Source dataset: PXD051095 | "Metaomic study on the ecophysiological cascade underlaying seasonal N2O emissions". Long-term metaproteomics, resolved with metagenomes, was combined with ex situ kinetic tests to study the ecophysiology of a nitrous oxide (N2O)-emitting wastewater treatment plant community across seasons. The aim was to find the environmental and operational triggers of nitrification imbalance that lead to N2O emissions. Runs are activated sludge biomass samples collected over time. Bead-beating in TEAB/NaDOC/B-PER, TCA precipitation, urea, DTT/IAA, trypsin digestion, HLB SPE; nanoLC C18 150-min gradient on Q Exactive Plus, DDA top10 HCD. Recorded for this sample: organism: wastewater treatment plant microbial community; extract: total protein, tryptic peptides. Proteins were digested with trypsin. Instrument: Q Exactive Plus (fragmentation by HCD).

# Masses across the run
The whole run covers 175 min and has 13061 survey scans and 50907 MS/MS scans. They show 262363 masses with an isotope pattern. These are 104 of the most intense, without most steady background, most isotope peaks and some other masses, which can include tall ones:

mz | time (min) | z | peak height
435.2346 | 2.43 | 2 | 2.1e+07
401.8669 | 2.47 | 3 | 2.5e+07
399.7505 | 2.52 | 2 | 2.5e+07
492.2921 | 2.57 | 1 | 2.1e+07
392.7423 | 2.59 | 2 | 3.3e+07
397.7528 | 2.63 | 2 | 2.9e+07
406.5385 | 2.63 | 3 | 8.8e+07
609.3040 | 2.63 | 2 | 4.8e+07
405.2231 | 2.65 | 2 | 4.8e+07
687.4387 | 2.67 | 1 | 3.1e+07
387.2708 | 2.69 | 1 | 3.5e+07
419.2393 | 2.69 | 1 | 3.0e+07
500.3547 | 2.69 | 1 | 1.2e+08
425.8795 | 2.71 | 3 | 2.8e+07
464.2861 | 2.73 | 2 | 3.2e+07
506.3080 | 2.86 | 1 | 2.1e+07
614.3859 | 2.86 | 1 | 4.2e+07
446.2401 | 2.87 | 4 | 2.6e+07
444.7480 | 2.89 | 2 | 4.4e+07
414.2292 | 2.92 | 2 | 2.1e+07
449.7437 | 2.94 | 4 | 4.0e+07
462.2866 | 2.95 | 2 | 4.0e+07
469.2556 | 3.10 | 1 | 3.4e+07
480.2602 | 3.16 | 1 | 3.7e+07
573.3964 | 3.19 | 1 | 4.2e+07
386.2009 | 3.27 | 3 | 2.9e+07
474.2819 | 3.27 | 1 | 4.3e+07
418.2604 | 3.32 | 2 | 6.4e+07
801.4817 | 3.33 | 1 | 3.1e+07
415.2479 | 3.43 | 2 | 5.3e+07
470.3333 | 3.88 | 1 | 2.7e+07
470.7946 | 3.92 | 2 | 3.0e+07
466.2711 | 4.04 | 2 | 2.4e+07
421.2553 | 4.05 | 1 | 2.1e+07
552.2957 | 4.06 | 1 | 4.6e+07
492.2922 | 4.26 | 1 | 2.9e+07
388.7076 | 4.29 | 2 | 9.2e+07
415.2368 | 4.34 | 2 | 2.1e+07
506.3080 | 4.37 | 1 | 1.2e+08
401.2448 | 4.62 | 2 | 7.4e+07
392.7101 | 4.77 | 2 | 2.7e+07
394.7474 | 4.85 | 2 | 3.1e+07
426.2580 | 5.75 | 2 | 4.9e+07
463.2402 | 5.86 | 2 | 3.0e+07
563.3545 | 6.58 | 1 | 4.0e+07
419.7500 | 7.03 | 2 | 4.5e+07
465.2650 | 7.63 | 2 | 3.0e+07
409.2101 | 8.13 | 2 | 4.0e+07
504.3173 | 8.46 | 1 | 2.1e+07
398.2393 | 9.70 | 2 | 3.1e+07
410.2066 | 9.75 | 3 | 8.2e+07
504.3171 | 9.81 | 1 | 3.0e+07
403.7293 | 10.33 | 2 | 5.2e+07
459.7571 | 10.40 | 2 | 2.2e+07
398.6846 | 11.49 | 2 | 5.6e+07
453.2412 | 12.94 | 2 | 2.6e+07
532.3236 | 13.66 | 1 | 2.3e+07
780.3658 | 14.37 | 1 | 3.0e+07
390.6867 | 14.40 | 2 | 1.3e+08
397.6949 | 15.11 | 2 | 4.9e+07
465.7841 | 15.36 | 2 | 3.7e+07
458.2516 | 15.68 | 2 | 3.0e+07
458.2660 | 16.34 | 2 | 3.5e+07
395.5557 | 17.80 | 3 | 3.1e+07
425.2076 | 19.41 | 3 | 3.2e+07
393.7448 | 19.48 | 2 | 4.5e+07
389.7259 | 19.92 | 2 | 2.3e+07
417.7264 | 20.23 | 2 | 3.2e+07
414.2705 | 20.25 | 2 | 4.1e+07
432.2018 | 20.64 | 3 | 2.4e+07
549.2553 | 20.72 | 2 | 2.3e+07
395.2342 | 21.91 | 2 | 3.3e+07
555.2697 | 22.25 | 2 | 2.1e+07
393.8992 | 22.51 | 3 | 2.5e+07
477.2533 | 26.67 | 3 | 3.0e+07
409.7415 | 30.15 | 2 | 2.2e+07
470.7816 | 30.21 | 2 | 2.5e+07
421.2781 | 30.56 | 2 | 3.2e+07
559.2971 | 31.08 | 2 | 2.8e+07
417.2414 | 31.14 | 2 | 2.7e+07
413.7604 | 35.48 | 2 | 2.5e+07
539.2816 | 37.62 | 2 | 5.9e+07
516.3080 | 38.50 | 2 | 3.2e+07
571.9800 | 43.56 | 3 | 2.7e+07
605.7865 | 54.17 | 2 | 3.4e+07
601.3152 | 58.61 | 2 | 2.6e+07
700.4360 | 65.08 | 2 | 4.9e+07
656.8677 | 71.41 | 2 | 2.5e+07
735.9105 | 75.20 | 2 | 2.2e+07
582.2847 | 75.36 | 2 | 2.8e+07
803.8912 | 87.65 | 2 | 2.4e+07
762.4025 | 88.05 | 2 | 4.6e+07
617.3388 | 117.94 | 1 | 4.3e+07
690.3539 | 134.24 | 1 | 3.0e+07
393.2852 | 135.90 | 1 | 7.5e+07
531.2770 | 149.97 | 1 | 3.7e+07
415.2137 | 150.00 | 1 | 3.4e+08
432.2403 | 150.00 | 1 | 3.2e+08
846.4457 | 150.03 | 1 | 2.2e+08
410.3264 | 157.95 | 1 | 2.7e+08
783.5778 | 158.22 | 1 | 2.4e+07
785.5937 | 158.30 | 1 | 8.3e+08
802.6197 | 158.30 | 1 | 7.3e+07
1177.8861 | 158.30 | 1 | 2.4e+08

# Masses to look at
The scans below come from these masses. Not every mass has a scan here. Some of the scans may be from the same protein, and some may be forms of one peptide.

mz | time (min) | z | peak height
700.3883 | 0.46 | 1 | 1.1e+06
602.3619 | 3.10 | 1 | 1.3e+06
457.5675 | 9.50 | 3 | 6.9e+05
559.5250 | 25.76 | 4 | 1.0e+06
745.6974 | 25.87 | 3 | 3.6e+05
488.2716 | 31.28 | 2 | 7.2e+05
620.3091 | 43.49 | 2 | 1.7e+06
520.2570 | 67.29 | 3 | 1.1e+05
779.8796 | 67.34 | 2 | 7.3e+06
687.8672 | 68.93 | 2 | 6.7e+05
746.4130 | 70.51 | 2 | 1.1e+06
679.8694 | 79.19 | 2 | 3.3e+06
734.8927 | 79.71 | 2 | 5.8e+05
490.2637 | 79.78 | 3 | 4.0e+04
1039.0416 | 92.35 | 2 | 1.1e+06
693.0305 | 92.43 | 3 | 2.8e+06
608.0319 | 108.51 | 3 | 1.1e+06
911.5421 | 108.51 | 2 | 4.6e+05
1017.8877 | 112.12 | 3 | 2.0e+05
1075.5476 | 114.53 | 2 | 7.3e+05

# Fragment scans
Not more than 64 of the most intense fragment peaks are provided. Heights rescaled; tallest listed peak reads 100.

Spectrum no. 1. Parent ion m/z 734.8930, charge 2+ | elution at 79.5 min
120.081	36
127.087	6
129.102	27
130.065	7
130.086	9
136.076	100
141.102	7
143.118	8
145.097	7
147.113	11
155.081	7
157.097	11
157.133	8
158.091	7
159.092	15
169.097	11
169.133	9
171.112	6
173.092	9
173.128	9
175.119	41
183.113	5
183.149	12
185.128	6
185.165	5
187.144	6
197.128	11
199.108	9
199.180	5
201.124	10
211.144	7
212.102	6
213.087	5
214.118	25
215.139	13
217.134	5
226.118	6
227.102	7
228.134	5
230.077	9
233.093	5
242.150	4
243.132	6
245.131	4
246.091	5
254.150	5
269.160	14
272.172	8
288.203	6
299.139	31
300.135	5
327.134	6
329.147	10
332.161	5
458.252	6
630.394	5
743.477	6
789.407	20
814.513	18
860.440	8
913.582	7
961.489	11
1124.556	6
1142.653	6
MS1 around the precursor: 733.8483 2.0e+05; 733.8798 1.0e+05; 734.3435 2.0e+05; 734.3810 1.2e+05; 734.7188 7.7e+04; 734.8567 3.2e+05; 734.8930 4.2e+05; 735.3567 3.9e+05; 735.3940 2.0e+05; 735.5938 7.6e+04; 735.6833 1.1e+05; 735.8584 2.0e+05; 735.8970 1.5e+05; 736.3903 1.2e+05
Peak assignments:
ion	m/z
y1	175.119
y2	288.203
y5	630.394
y6	743.477
y7	814.513
y8	913.582
y10	1142.653
b2	327.134
y1-NH3	158.091
a2	299.139
NDV internal	329.147
immonium Y	136.076
What it could be:
  YYNDVAIQTILR (firm)
From: phosphoglucomutase (alpha-D-glucose-1,6-bisphosphate-dependent) (CRU78_04440, A0A6A7RQJ8, Candidatus Accumulibacter)

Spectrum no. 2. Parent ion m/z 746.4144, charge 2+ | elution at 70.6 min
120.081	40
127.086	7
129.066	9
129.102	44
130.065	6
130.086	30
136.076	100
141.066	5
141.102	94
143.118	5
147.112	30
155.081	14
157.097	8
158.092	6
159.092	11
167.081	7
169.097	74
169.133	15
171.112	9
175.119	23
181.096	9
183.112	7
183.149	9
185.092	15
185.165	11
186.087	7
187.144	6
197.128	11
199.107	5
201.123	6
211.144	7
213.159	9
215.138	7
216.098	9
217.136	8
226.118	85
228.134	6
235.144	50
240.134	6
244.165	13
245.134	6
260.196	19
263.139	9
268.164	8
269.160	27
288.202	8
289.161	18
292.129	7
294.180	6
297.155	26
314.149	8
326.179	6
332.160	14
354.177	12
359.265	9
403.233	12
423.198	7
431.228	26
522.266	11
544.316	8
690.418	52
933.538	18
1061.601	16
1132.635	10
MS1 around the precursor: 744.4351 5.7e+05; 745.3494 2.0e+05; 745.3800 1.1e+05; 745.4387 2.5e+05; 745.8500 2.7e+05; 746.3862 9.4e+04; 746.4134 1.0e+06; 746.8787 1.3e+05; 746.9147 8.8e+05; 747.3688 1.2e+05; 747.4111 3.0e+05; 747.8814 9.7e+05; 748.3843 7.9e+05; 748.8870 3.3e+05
Peak assignments:
ion	m/z
y1	147.112
y2	260.196
y3	359.265
y6	690.418
y9	933.538
y11	1061.601
y12	1132.635
b2	263.139
b4	431.228
y1-H2O	129.102
y1-NH3	130.086
a2	235.144
a4	403.233
GAG internal	186.087
AGS internal	216.098
PAG internal	226.118
VPA internal	268.164
PAGA internal	297.155
PSF-H2O internal	314.149
PSF internal	332.160
PAGAG internal	354.177
PSFVI internal	544.316
immonium F	120.081
immonium Y	136.076
What it could be:
  YVPAGAGSVPSFVIK (firm)
From: Homocysteine synthase (metY, R4Z457, Candidatus Neomicrothrix)

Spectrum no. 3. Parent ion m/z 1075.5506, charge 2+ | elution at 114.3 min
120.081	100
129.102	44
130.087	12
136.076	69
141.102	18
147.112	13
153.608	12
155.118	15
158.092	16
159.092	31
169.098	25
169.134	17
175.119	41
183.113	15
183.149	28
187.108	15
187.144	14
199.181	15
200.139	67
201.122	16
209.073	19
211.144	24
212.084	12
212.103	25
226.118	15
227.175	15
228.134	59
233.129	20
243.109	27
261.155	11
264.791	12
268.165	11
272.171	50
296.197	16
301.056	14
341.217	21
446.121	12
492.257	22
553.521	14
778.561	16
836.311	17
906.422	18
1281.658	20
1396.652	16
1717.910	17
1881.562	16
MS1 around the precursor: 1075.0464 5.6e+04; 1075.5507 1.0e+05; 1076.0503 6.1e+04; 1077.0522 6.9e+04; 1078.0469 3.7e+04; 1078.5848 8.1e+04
Peak assignments:
ion	m/z
y1	175.119
y2	272.171
y4	492.257
y7	906.422
y11	1396.652
b2	228.134
b3	341.217
y1-NH3	158.092
a2	200.139
immonium Y	136.076
immonium W	159.092
What it could be:
  NLLNQGIDVYLNNWGYPR via the M+1 peak (good)
From: Poly(3-hydroxyalkanoate) polymerase subunit PhaC (CRU78_14025, A0A6A7RVW5, Candidatus Accumulibacter)

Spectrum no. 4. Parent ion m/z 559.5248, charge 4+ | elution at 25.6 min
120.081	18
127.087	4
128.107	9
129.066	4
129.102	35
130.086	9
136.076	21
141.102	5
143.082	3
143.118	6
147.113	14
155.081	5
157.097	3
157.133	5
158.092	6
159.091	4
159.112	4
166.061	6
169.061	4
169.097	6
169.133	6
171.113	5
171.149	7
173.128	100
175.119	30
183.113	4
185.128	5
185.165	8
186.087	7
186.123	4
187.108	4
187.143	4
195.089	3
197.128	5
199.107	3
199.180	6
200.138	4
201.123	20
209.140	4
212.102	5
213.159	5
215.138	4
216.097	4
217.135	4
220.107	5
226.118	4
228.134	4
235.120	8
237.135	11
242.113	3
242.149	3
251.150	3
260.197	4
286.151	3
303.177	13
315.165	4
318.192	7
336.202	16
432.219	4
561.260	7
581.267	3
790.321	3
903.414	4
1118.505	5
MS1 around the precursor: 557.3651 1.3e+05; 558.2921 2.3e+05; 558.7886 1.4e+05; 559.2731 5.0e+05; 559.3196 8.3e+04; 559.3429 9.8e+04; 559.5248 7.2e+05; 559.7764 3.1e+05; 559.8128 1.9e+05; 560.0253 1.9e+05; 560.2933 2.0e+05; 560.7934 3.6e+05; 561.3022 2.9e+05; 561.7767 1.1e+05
Peak assignments:
ion	m/z
y1	175.119
y2	303.177
y3	432.219
y4	561.260
y7	903.414
y9	1118.505
b2	201.123
y1-NH3	158.092
y2-NH3	286.151
b2-H2O	183.113
a2	173.128
PGS internal	242.113
VVH internal	336.202
PGSTTH internal	581.267
What it could be:
  SLVVHPGSTTHSQLNDEEQR via the M+1 peak (good)
From: Homocysteine synthase (metY, R4Z457, Candidatus Neomicrothrix)

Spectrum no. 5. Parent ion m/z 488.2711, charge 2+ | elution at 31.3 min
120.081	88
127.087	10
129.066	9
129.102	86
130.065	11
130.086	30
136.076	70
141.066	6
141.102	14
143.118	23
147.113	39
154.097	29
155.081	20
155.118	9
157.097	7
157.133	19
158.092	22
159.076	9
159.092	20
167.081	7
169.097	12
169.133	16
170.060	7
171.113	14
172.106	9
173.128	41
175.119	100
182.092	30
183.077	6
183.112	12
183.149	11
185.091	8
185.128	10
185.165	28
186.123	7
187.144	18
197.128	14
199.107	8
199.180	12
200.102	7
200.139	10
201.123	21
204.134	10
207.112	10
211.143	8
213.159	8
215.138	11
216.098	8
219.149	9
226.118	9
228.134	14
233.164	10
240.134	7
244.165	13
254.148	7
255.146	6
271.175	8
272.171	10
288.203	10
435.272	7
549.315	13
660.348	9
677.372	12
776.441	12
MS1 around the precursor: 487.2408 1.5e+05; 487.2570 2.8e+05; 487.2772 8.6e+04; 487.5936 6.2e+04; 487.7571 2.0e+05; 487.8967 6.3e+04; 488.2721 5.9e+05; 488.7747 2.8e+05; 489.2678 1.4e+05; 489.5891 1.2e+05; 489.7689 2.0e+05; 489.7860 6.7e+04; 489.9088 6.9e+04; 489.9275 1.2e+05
Peak assignments:
ion	m/z
y1	175.119
y2	288.203
y3	435.272
y4	549.315
y5	677.372
y6	776.441
b2	200.102
y1-NH3	158.092
y5-NH3	660.348
b2-H2O	182.092
b2-NH3	183.077
a2	172.106
a3	271.175
immonium F	120.081
What it could be:
  QAVQNFLR (firm)
From: Poly(3-hydroxyalkanoate) polymerase subunit PhaC (CRU78_14025, A0A6A7RVW5, Candidatus Accumulibacter)

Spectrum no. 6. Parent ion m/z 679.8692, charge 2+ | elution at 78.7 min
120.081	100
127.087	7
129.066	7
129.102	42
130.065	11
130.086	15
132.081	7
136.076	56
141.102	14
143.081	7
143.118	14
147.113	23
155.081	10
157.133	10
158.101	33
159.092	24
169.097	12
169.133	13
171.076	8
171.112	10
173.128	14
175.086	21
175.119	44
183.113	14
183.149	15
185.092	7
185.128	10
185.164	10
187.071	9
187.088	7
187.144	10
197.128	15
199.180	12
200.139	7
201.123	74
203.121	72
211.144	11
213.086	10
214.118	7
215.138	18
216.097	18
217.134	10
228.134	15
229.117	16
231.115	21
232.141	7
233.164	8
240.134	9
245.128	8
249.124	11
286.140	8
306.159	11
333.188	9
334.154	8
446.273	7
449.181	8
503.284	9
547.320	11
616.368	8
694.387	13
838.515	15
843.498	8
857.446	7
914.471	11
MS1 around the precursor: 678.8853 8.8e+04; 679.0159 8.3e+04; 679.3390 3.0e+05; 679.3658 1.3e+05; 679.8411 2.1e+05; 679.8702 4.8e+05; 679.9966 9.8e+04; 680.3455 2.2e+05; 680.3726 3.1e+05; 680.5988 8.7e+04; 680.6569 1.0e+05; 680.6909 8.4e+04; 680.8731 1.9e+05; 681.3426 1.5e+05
Peak assignments:
ion	m/z
y1	147.113
y5	503.284
y6	616.368
y8	843.498
b2	231.115
y1-H2O	129.102
y1-NH3	130.086
a2	203.121
What it could be:
  MVEGVNLLADAVK (tentative)
  MVEGVNILADAVK (tentative)
The I/L forms fit the peaks equally well.
From: Chaperonin GroEL (groL, A0ABX1TY80, Candidatus Accumulibacter)

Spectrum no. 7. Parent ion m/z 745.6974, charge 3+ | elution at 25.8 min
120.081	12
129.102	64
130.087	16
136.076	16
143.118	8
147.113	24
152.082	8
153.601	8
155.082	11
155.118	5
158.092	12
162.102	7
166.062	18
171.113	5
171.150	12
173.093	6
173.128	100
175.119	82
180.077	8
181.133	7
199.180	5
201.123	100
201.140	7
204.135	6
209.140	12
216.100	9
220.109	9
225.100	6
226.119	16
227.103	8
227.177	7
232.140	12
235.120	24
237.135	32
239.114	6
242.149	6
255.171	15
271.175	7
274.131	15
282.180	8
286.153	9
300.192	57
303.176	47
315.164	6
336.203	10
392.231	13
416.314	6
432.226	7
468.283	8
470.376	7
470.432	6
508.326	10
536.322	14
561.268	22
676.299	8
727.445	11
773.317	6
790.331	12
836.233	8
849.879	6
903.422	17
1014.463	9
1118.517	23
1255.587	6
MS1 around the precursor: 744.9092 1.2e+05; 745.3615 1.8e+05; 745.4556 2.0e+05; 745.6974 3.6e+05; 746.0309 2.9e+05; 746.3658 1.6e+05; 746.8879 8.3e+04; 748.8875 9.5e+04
Peak assignments:
ion	m/z
y1	175.119
y2	303.176
y3	432.226
y4	561.268
y5	676.299
y6	790.331
y7	903.422
y9	1118.517
y10	1255.587
y15^2	849.879
b2	201.123
b3	300.192
b5	536.322
y1-NH3	158.092
y2-NH3	286.153
y6-NH3	773.317
y8-NH3	1014.463
b3-H2O	282.180
a2	173.128
a5	508.326
PG internal	155.082
VH-CO internal	209.140
SQ internal	216.100
HS internal	225.100
HP internal	235.120
VH internal	237.135
TH internal	239.114
QL internal	242.149
VVH internal	336.203
What it could be:
  SLVVHPGSTTHSQLNDEEQR via the M+1 peak (firm)
From: Homocysteine synthase (metY, R4Z457, Candidatus Neomicrothrix)

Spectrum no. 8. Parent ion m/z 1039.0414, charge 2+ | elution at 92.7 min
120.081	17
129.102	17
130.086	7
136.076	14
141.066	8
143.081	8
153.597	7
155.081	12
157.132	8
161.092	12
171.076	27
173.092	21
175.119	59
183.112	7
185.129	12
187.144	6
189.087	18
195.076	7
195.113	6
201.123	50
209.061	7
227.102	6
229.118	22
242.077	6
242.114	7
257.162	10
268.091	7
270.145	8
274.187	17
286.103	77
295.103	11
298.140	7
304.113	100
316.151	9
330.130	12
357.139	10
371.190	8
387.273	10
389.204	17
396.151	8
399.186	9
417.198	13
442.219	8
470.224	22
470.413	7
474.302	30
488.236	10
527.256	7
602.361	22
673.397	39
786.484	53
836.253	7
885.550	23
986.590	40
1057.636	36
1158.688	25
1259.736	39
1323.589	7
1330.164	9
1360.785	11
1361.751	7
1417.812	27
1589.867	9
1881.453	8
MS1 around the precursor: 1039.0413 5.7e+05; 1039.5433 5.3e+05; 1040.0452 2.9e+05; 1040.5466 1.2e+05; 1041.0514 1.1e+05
Peak assignments:
ion	m/z
y1	175.119
y2	274.187
y3	387.273
y4	474.302
y5	602.361
y6	673.397
y7	786.484
y8	885.550
y9	986.590
y10	1057.636
y11	1158.688
y12	1259.736
y13	1360.785
y14	1417.812
y16	1589.867
b2	189.087
b3	304.113
b4	417.198
b5	488.236
y2-NH3	257.162
b2-H2O	171.076
b3-H2O	286.103
b4-H2O	399.186
b5-H2O	470.224
a2	161.092
a4	389.204
TA-H2O internal	155.081
IA-CO internal	157.132
TA internal	173.092
TV-H2O internal	183.112
IA internal	185.129
TV internal	201.123
DI internal	229.118
SDI-H2O internal	298.140
SDI internal	316.151
What it could be:
  TSDIAGDGTTTATVLAQSIVR (firm)
From: a variant or close relative of Chaperonin GroEL (groL, A0ABX1TY80, Candidatus Accumulibacter)

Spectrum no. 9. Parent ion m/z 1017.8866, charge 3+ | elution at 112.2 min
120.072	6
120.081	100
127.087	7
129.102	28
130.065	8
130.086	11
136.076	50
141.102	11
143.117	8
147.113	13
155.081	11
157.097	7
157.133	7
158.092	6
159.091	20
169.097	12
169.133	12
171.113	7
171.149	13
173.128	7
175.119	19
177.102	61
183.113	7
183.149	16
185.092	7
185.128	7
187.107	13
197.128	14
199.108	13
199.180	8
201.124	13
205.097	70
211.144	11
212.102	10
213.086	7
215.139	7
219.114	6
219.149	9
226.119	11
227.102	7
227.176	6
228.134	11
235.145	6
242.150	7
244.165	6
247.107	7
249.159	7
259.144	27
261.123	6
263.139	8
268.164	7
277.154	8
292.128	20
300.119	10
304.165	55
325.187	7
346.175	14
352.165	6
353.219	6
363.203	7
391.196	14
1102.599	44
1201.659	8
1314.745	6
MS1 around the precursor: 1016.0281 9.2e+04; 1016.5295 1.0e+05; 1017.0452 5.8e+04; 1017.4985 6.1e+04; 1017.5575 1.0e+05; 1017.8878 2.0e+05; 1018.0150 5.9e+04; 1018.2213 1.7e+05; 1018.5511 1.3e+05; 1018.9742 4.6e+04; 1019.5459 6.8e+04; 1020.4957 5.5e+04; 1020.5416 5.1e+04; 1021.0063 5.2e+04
Peak assignments:
ion	m/z
y1	175.119
y12	1102.599
y13	1201.659
y14	1314.745
b2	205.097
b3	304.165
y1-NH3	158.092
a2	177.102
PG-CO internal	127.087
GV-CO internal	129.102
AV-CO internal	143.117
PG internal	155.081
GV internal	157.097
LA-CO internal	157.133
VS-H2O internal	169.097
VP-CO internal	169.133
AV internal	171.113
SL-CO internal	173.128
SL-H2O internal	183.113
SP internal	185.092
LA internal	185.128
VS internal	187.107
VP internal	197.128
SL internal	201.124
AGV internal	228.134
AGL internal	242.150
GYA internal	292.128
PSD internal	300.119
immonium F	120.081
immonium Y	136.076
What it could be:
  GFVVSPSDSLAVIAANHALVPGYAAGLAGVAR via the M+1 peak (tentative)
From: phosphoglucomutase (alpha-D-glucose-1,6-bisphosphate-dependent) (CRU78_04440, A0A6A7RQJ8, Candidatus Accumulibacter), if the peptide is right

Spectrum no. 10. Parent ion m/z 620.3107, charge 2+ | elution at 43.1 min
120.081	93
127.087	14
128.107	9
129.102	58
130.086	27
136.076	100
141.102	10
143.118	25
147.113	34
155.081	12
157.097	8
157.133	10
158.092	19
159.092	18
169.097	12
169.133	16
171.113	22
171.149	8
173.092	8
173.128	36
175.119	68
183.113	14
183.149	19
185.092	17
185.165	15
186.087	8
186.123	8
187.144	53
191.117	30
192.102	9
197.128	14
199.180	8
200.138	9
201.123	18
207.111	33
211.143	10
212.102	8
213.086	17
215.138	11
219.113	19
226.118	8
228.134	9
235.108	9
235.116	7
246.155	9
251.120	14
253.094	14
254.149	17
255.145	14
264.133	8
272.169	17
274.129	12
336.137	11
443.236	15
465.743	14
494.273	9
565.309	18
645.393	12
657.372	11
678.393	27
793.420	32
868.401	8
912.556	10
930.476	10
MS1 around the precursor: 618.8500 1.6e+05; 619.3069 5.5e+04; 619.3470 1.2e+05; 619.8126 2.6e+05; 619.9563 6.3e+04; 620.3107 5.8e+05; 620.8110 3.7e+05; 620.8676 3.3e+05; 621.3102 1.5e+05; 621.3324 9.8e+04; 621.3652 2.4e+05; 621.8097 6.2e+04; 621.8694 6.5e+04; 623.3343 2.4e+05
Peak assignments:
ion	m/z
y1	175.119
y2	272.169
y4	443.236
y6	657.372
b2	219.113
y1-NH3	158.092
y2-NH3	255.145
a2	191.117
immonium F	120.081
immonium Y	136.076
What it could be:
  AFYAETIGNPR via the M+1 peak (firm)
From: Homocysteine synthase (metY, R4Z457, Candidatus Neomicrothrix)

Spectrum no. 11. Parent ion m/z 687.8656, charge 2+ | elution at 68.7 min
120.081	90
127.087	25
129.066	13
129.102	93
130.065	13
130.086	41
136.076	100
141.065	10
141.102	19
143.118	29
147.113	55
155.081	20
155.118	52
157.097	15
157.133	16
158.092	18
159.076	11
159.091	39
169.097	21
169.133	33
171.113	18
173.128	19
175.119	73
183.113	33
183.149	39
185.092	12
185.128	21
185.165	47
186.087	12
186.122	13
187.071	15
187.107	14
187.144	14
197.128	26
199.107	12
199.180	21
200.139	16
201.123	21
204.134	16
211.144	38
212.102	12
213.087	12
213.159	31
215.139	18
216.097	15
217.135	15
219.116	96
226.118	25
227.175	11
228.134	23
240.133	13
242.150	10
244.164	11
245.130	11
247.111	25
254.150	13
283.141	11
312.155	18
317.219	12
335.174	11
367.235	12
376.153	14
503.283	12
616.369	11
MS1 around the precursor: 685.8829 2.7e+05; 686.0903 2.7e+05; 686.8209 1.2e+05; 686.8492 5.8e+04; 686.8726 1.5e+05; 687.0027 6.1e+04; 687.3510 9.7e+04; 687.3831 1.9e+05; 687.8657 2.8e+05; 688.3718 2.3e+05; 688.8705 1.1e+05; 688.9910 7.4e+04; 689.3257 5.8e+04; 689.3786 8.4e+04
Peak assignments:
ion	m/z
y1	147.113
y3	317.219
y5	503.283
y6	616.369
b2	247.111
b3	376.153
y1-H2O	129.102
y1-NH3	130.086
b2-CH4SO	183.113
b3-CH4SO	312.155
a2	219.116
What it could be:
  M[Oxidation]VEGVNLLADAVK (tentative)
  M[Oxidation]VEGVNILADAVK (tentative)
The I/L forms fit the peaks equally well.
From: Chaperonin GroEL (groL, A0ABX1TY80, Candidatus Accumulibacter)

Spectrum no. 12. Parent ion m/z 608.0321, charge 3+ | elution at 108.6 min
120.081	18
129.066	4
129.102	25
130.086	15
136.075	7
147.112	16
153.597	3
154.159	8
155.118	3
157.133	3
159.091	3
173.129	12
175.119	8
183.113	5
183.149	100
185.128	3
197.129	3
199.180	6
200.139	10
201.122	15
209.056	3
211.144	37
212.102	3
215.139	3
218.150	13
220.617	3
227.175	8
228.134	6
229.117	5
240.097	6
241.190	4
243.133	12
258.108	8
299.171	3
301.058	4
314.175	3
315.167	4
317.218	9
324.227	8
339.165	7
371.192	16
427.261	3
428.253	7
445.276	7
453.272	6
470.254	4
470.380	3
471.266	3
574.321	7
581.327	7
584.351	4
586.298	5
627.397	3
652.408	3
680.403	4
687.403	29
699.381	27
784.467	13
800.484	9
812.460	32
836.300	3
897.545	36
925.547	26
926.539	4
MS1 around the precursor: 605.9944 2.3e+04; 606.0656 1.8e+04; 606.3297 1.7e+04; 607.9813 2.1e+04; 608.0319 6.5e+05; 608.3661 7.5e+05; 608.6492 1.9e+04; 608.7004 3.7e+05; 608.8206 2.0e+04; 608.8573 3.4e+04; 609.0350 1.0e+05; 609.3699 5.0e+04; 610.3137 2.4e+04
Peak assignments:
ion	m/z
y1	147.112
y2	218.150
y3	317.218
y4	445.276
y5	574.321
y6	687.403
y7	800.484
y8	897.545
b2	201.122
b3	315.167
b4	428.253
b5	584.351
b6	699.381
b7	812.460
b8	925.547
y1-H2O	129.102
y1-NH3	130.086
y2-H2O	200.139
b2-H2O	183.113
b12-H2O^2	680.403
a2	173.129
a7	784.467
LP-CO internal	183.149
LL-CO internal	199.180
LP internal	211.144
LE-CO internal	215.139
LL internal	227.175
NI internal	228.134
DL internal	229.117
EQ-H2O internal	240.097
LE internal	243.133
EQ internal	258.108
QVA internal	299.171
LLP internal	324.227
LEQ internal	371.192
PILE internal	453.272
SNIR internal	471.266
PILEQ internal	581.327
What it could be:
  ISNIRDLLPILEQVAK (firm)
From: Chaperonin GroEL (groL, A0ABX1TY80, Candidatus Accumulibacter)

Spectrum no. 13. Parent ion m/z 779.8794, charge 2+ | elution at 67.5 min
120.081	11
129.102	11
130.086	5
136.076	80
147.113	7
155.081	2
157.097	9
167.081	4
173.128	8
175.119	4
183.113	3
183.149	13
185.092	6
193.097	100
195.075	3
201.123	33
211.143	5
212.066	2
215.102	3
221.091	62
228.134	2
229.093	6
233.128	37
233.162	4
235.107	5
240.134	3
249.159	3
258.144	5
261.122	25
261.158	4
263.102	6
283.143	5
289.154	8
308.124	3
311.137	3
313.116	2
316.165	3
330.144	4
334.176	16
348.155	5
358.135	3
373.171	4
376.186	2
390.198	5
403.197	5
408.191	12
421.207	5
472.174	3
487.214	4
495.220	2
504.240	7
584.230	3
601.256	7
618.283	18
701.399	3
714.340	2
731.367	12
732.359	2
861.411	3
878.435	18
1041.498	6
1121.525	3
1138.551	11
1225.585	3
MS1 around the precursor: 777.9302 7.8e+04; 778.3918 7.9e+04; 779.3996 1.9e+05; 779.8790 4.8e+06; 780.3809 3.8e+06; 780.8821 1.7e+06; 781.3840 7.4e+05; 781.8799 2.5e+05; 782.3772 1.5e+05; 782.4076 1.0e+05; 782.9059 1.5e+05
Peak assignments:
ion	m/z
y1	147.113
y3	390.198
y4	504.240
y5	618.283
y6	731.367
y7	878.435
y8	1041.498
y9	1138.551
y10	1225.585
b2	221.091
b3	334.176
b4	421.207
y1-H2O	129.102
y1-NH3	130.086
y2-H2O	258.144
y3-NH3	373.171
y4-NH3	487.214
y5-NH3	601.256
y6-NH3	714.340
y7-NH3	861.411
y9-NH3	1121.525
b3-H2O	316.165
b4-H2O	403.197
a2	193.097
SP-CO internal	157.097
SP-H2O internal	167.081
LS-CO internal	173.128
LS-H2O internal	183.113
SP internal	185.092
LS internal	201.123
IN internal	228.134
NN internal	229.093
PY-CO internal	233.128
FI-CO internal	233.162
PY internal	261.122
FI internal	261.158
YF-CO internal	283.143
YF internal	311.137
SPY-H2O internal	330.144
SPY internal	348.155
NNE internal	358.135
PYF internal	408.191
NNNE internal	472.174
SPYF internal	495.220
immonium F	120.081
immonium Y	136.076
What it could be:
  GYLSPYFINNNEK (firm)
From: Chaperonin GroEL (groL, A0ABX1TY80, Candidatus Accumulibacter)

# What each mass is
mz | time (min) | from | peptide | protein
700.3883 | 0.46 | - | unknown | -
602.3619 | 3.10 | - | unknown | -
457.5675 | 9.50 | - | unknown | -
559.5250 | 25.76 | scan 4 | SLVVHPGSTTHSQLNDEEQR via the M+1 peak | metY
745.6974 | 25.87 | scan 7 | SLVVHPGSTTHSQLNDEEQR via the M+1 peak | metY
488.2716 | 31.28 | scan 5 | QAVQNFLR | Poly(3-hydroxyalkanoate) polymerase subunit PhaC (A0A6A7RVW5)
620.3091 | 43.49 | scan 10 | AFYAETIGNPR via the M+1 peak | metY
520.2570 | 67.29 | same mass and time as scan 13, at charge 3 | GYLSPYFINNNEK | groL
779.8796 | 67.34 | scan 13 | GYLSPYFINNNEK | groL
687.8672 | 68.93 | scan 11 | M[Oxidation]VEGVNLLADAVK (I or L uncertain) | groL
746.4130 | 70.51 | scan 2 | YVPAGAGSVPSFVIK | metY
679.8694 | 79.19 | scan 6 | MVEGVNLLADAVK (I or L uncertain) | groL
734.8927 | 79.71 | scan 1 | YYNDVAIQTILR | phosphoglucomutase (alpha-D-glucose-1,6-bisphosphate-dependent) (A0A6A7RQJ8)
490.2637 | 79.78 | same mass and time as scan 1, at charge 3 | YYNDVAIQTILR | phosphoglucomutase (alpha-D-glucose-1,6-bisphosphate-dependent) (A0A6A7RQJ8)
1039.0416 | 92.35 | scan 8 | TSDIAGDGTTTATVLAQSIVR | a variant or close relative of groL
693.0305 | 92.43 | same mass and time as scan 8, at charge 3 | TSDIAGDGTTTATVLAQSIVR | a variant or close relative of groL
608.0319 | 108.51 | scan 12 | ISNIRDLLPILEQVAK | groL
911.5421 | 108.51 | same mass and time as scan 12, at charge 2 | ISNIRDLLPILEQVAK | groL
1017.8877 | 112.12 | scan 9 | GFVVSPSDSLAVIAANHALVPGYAAGLAGVAR via the M+1 peak (uncertain) | phosphoglucomutase (alpha-D-glucose-1,6-bisphosphate-dependent) (A0A6A7RQJ8), if the peptide is right
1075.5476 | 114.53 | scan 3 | NLLNQGIDVYLNNWGYPR via the M+1 peak | Poly(3-hydroxyalkanoate) polymerase subunit PhaC (A0A6A7RVW5)

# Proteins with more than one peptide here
- Scans 2, 4, 7 and 10: 3 peptides of Homocysteine synthase (metY, R4Z457, Candidatus Neomicrothrix). These scans cover residues 163-173, 347-361 and 388-407 of its 441 residues.
- Scans 3 and 5: 2 peptides of Poly(3-hydroxyalkanoate) polymerase subunit PhaC (CRU78_14025, A0A6A7RVW5, Candidatus Accumulibacter). These scans cover residues 98-115 and 248-255 of its 368 residues.
- Scans 6, 8, 11, 12 and 13: 4 peptides of Chaperonin GroEL (groL, A0ABX1TY80, Candidatus Accumulibacter) or of its close relatives.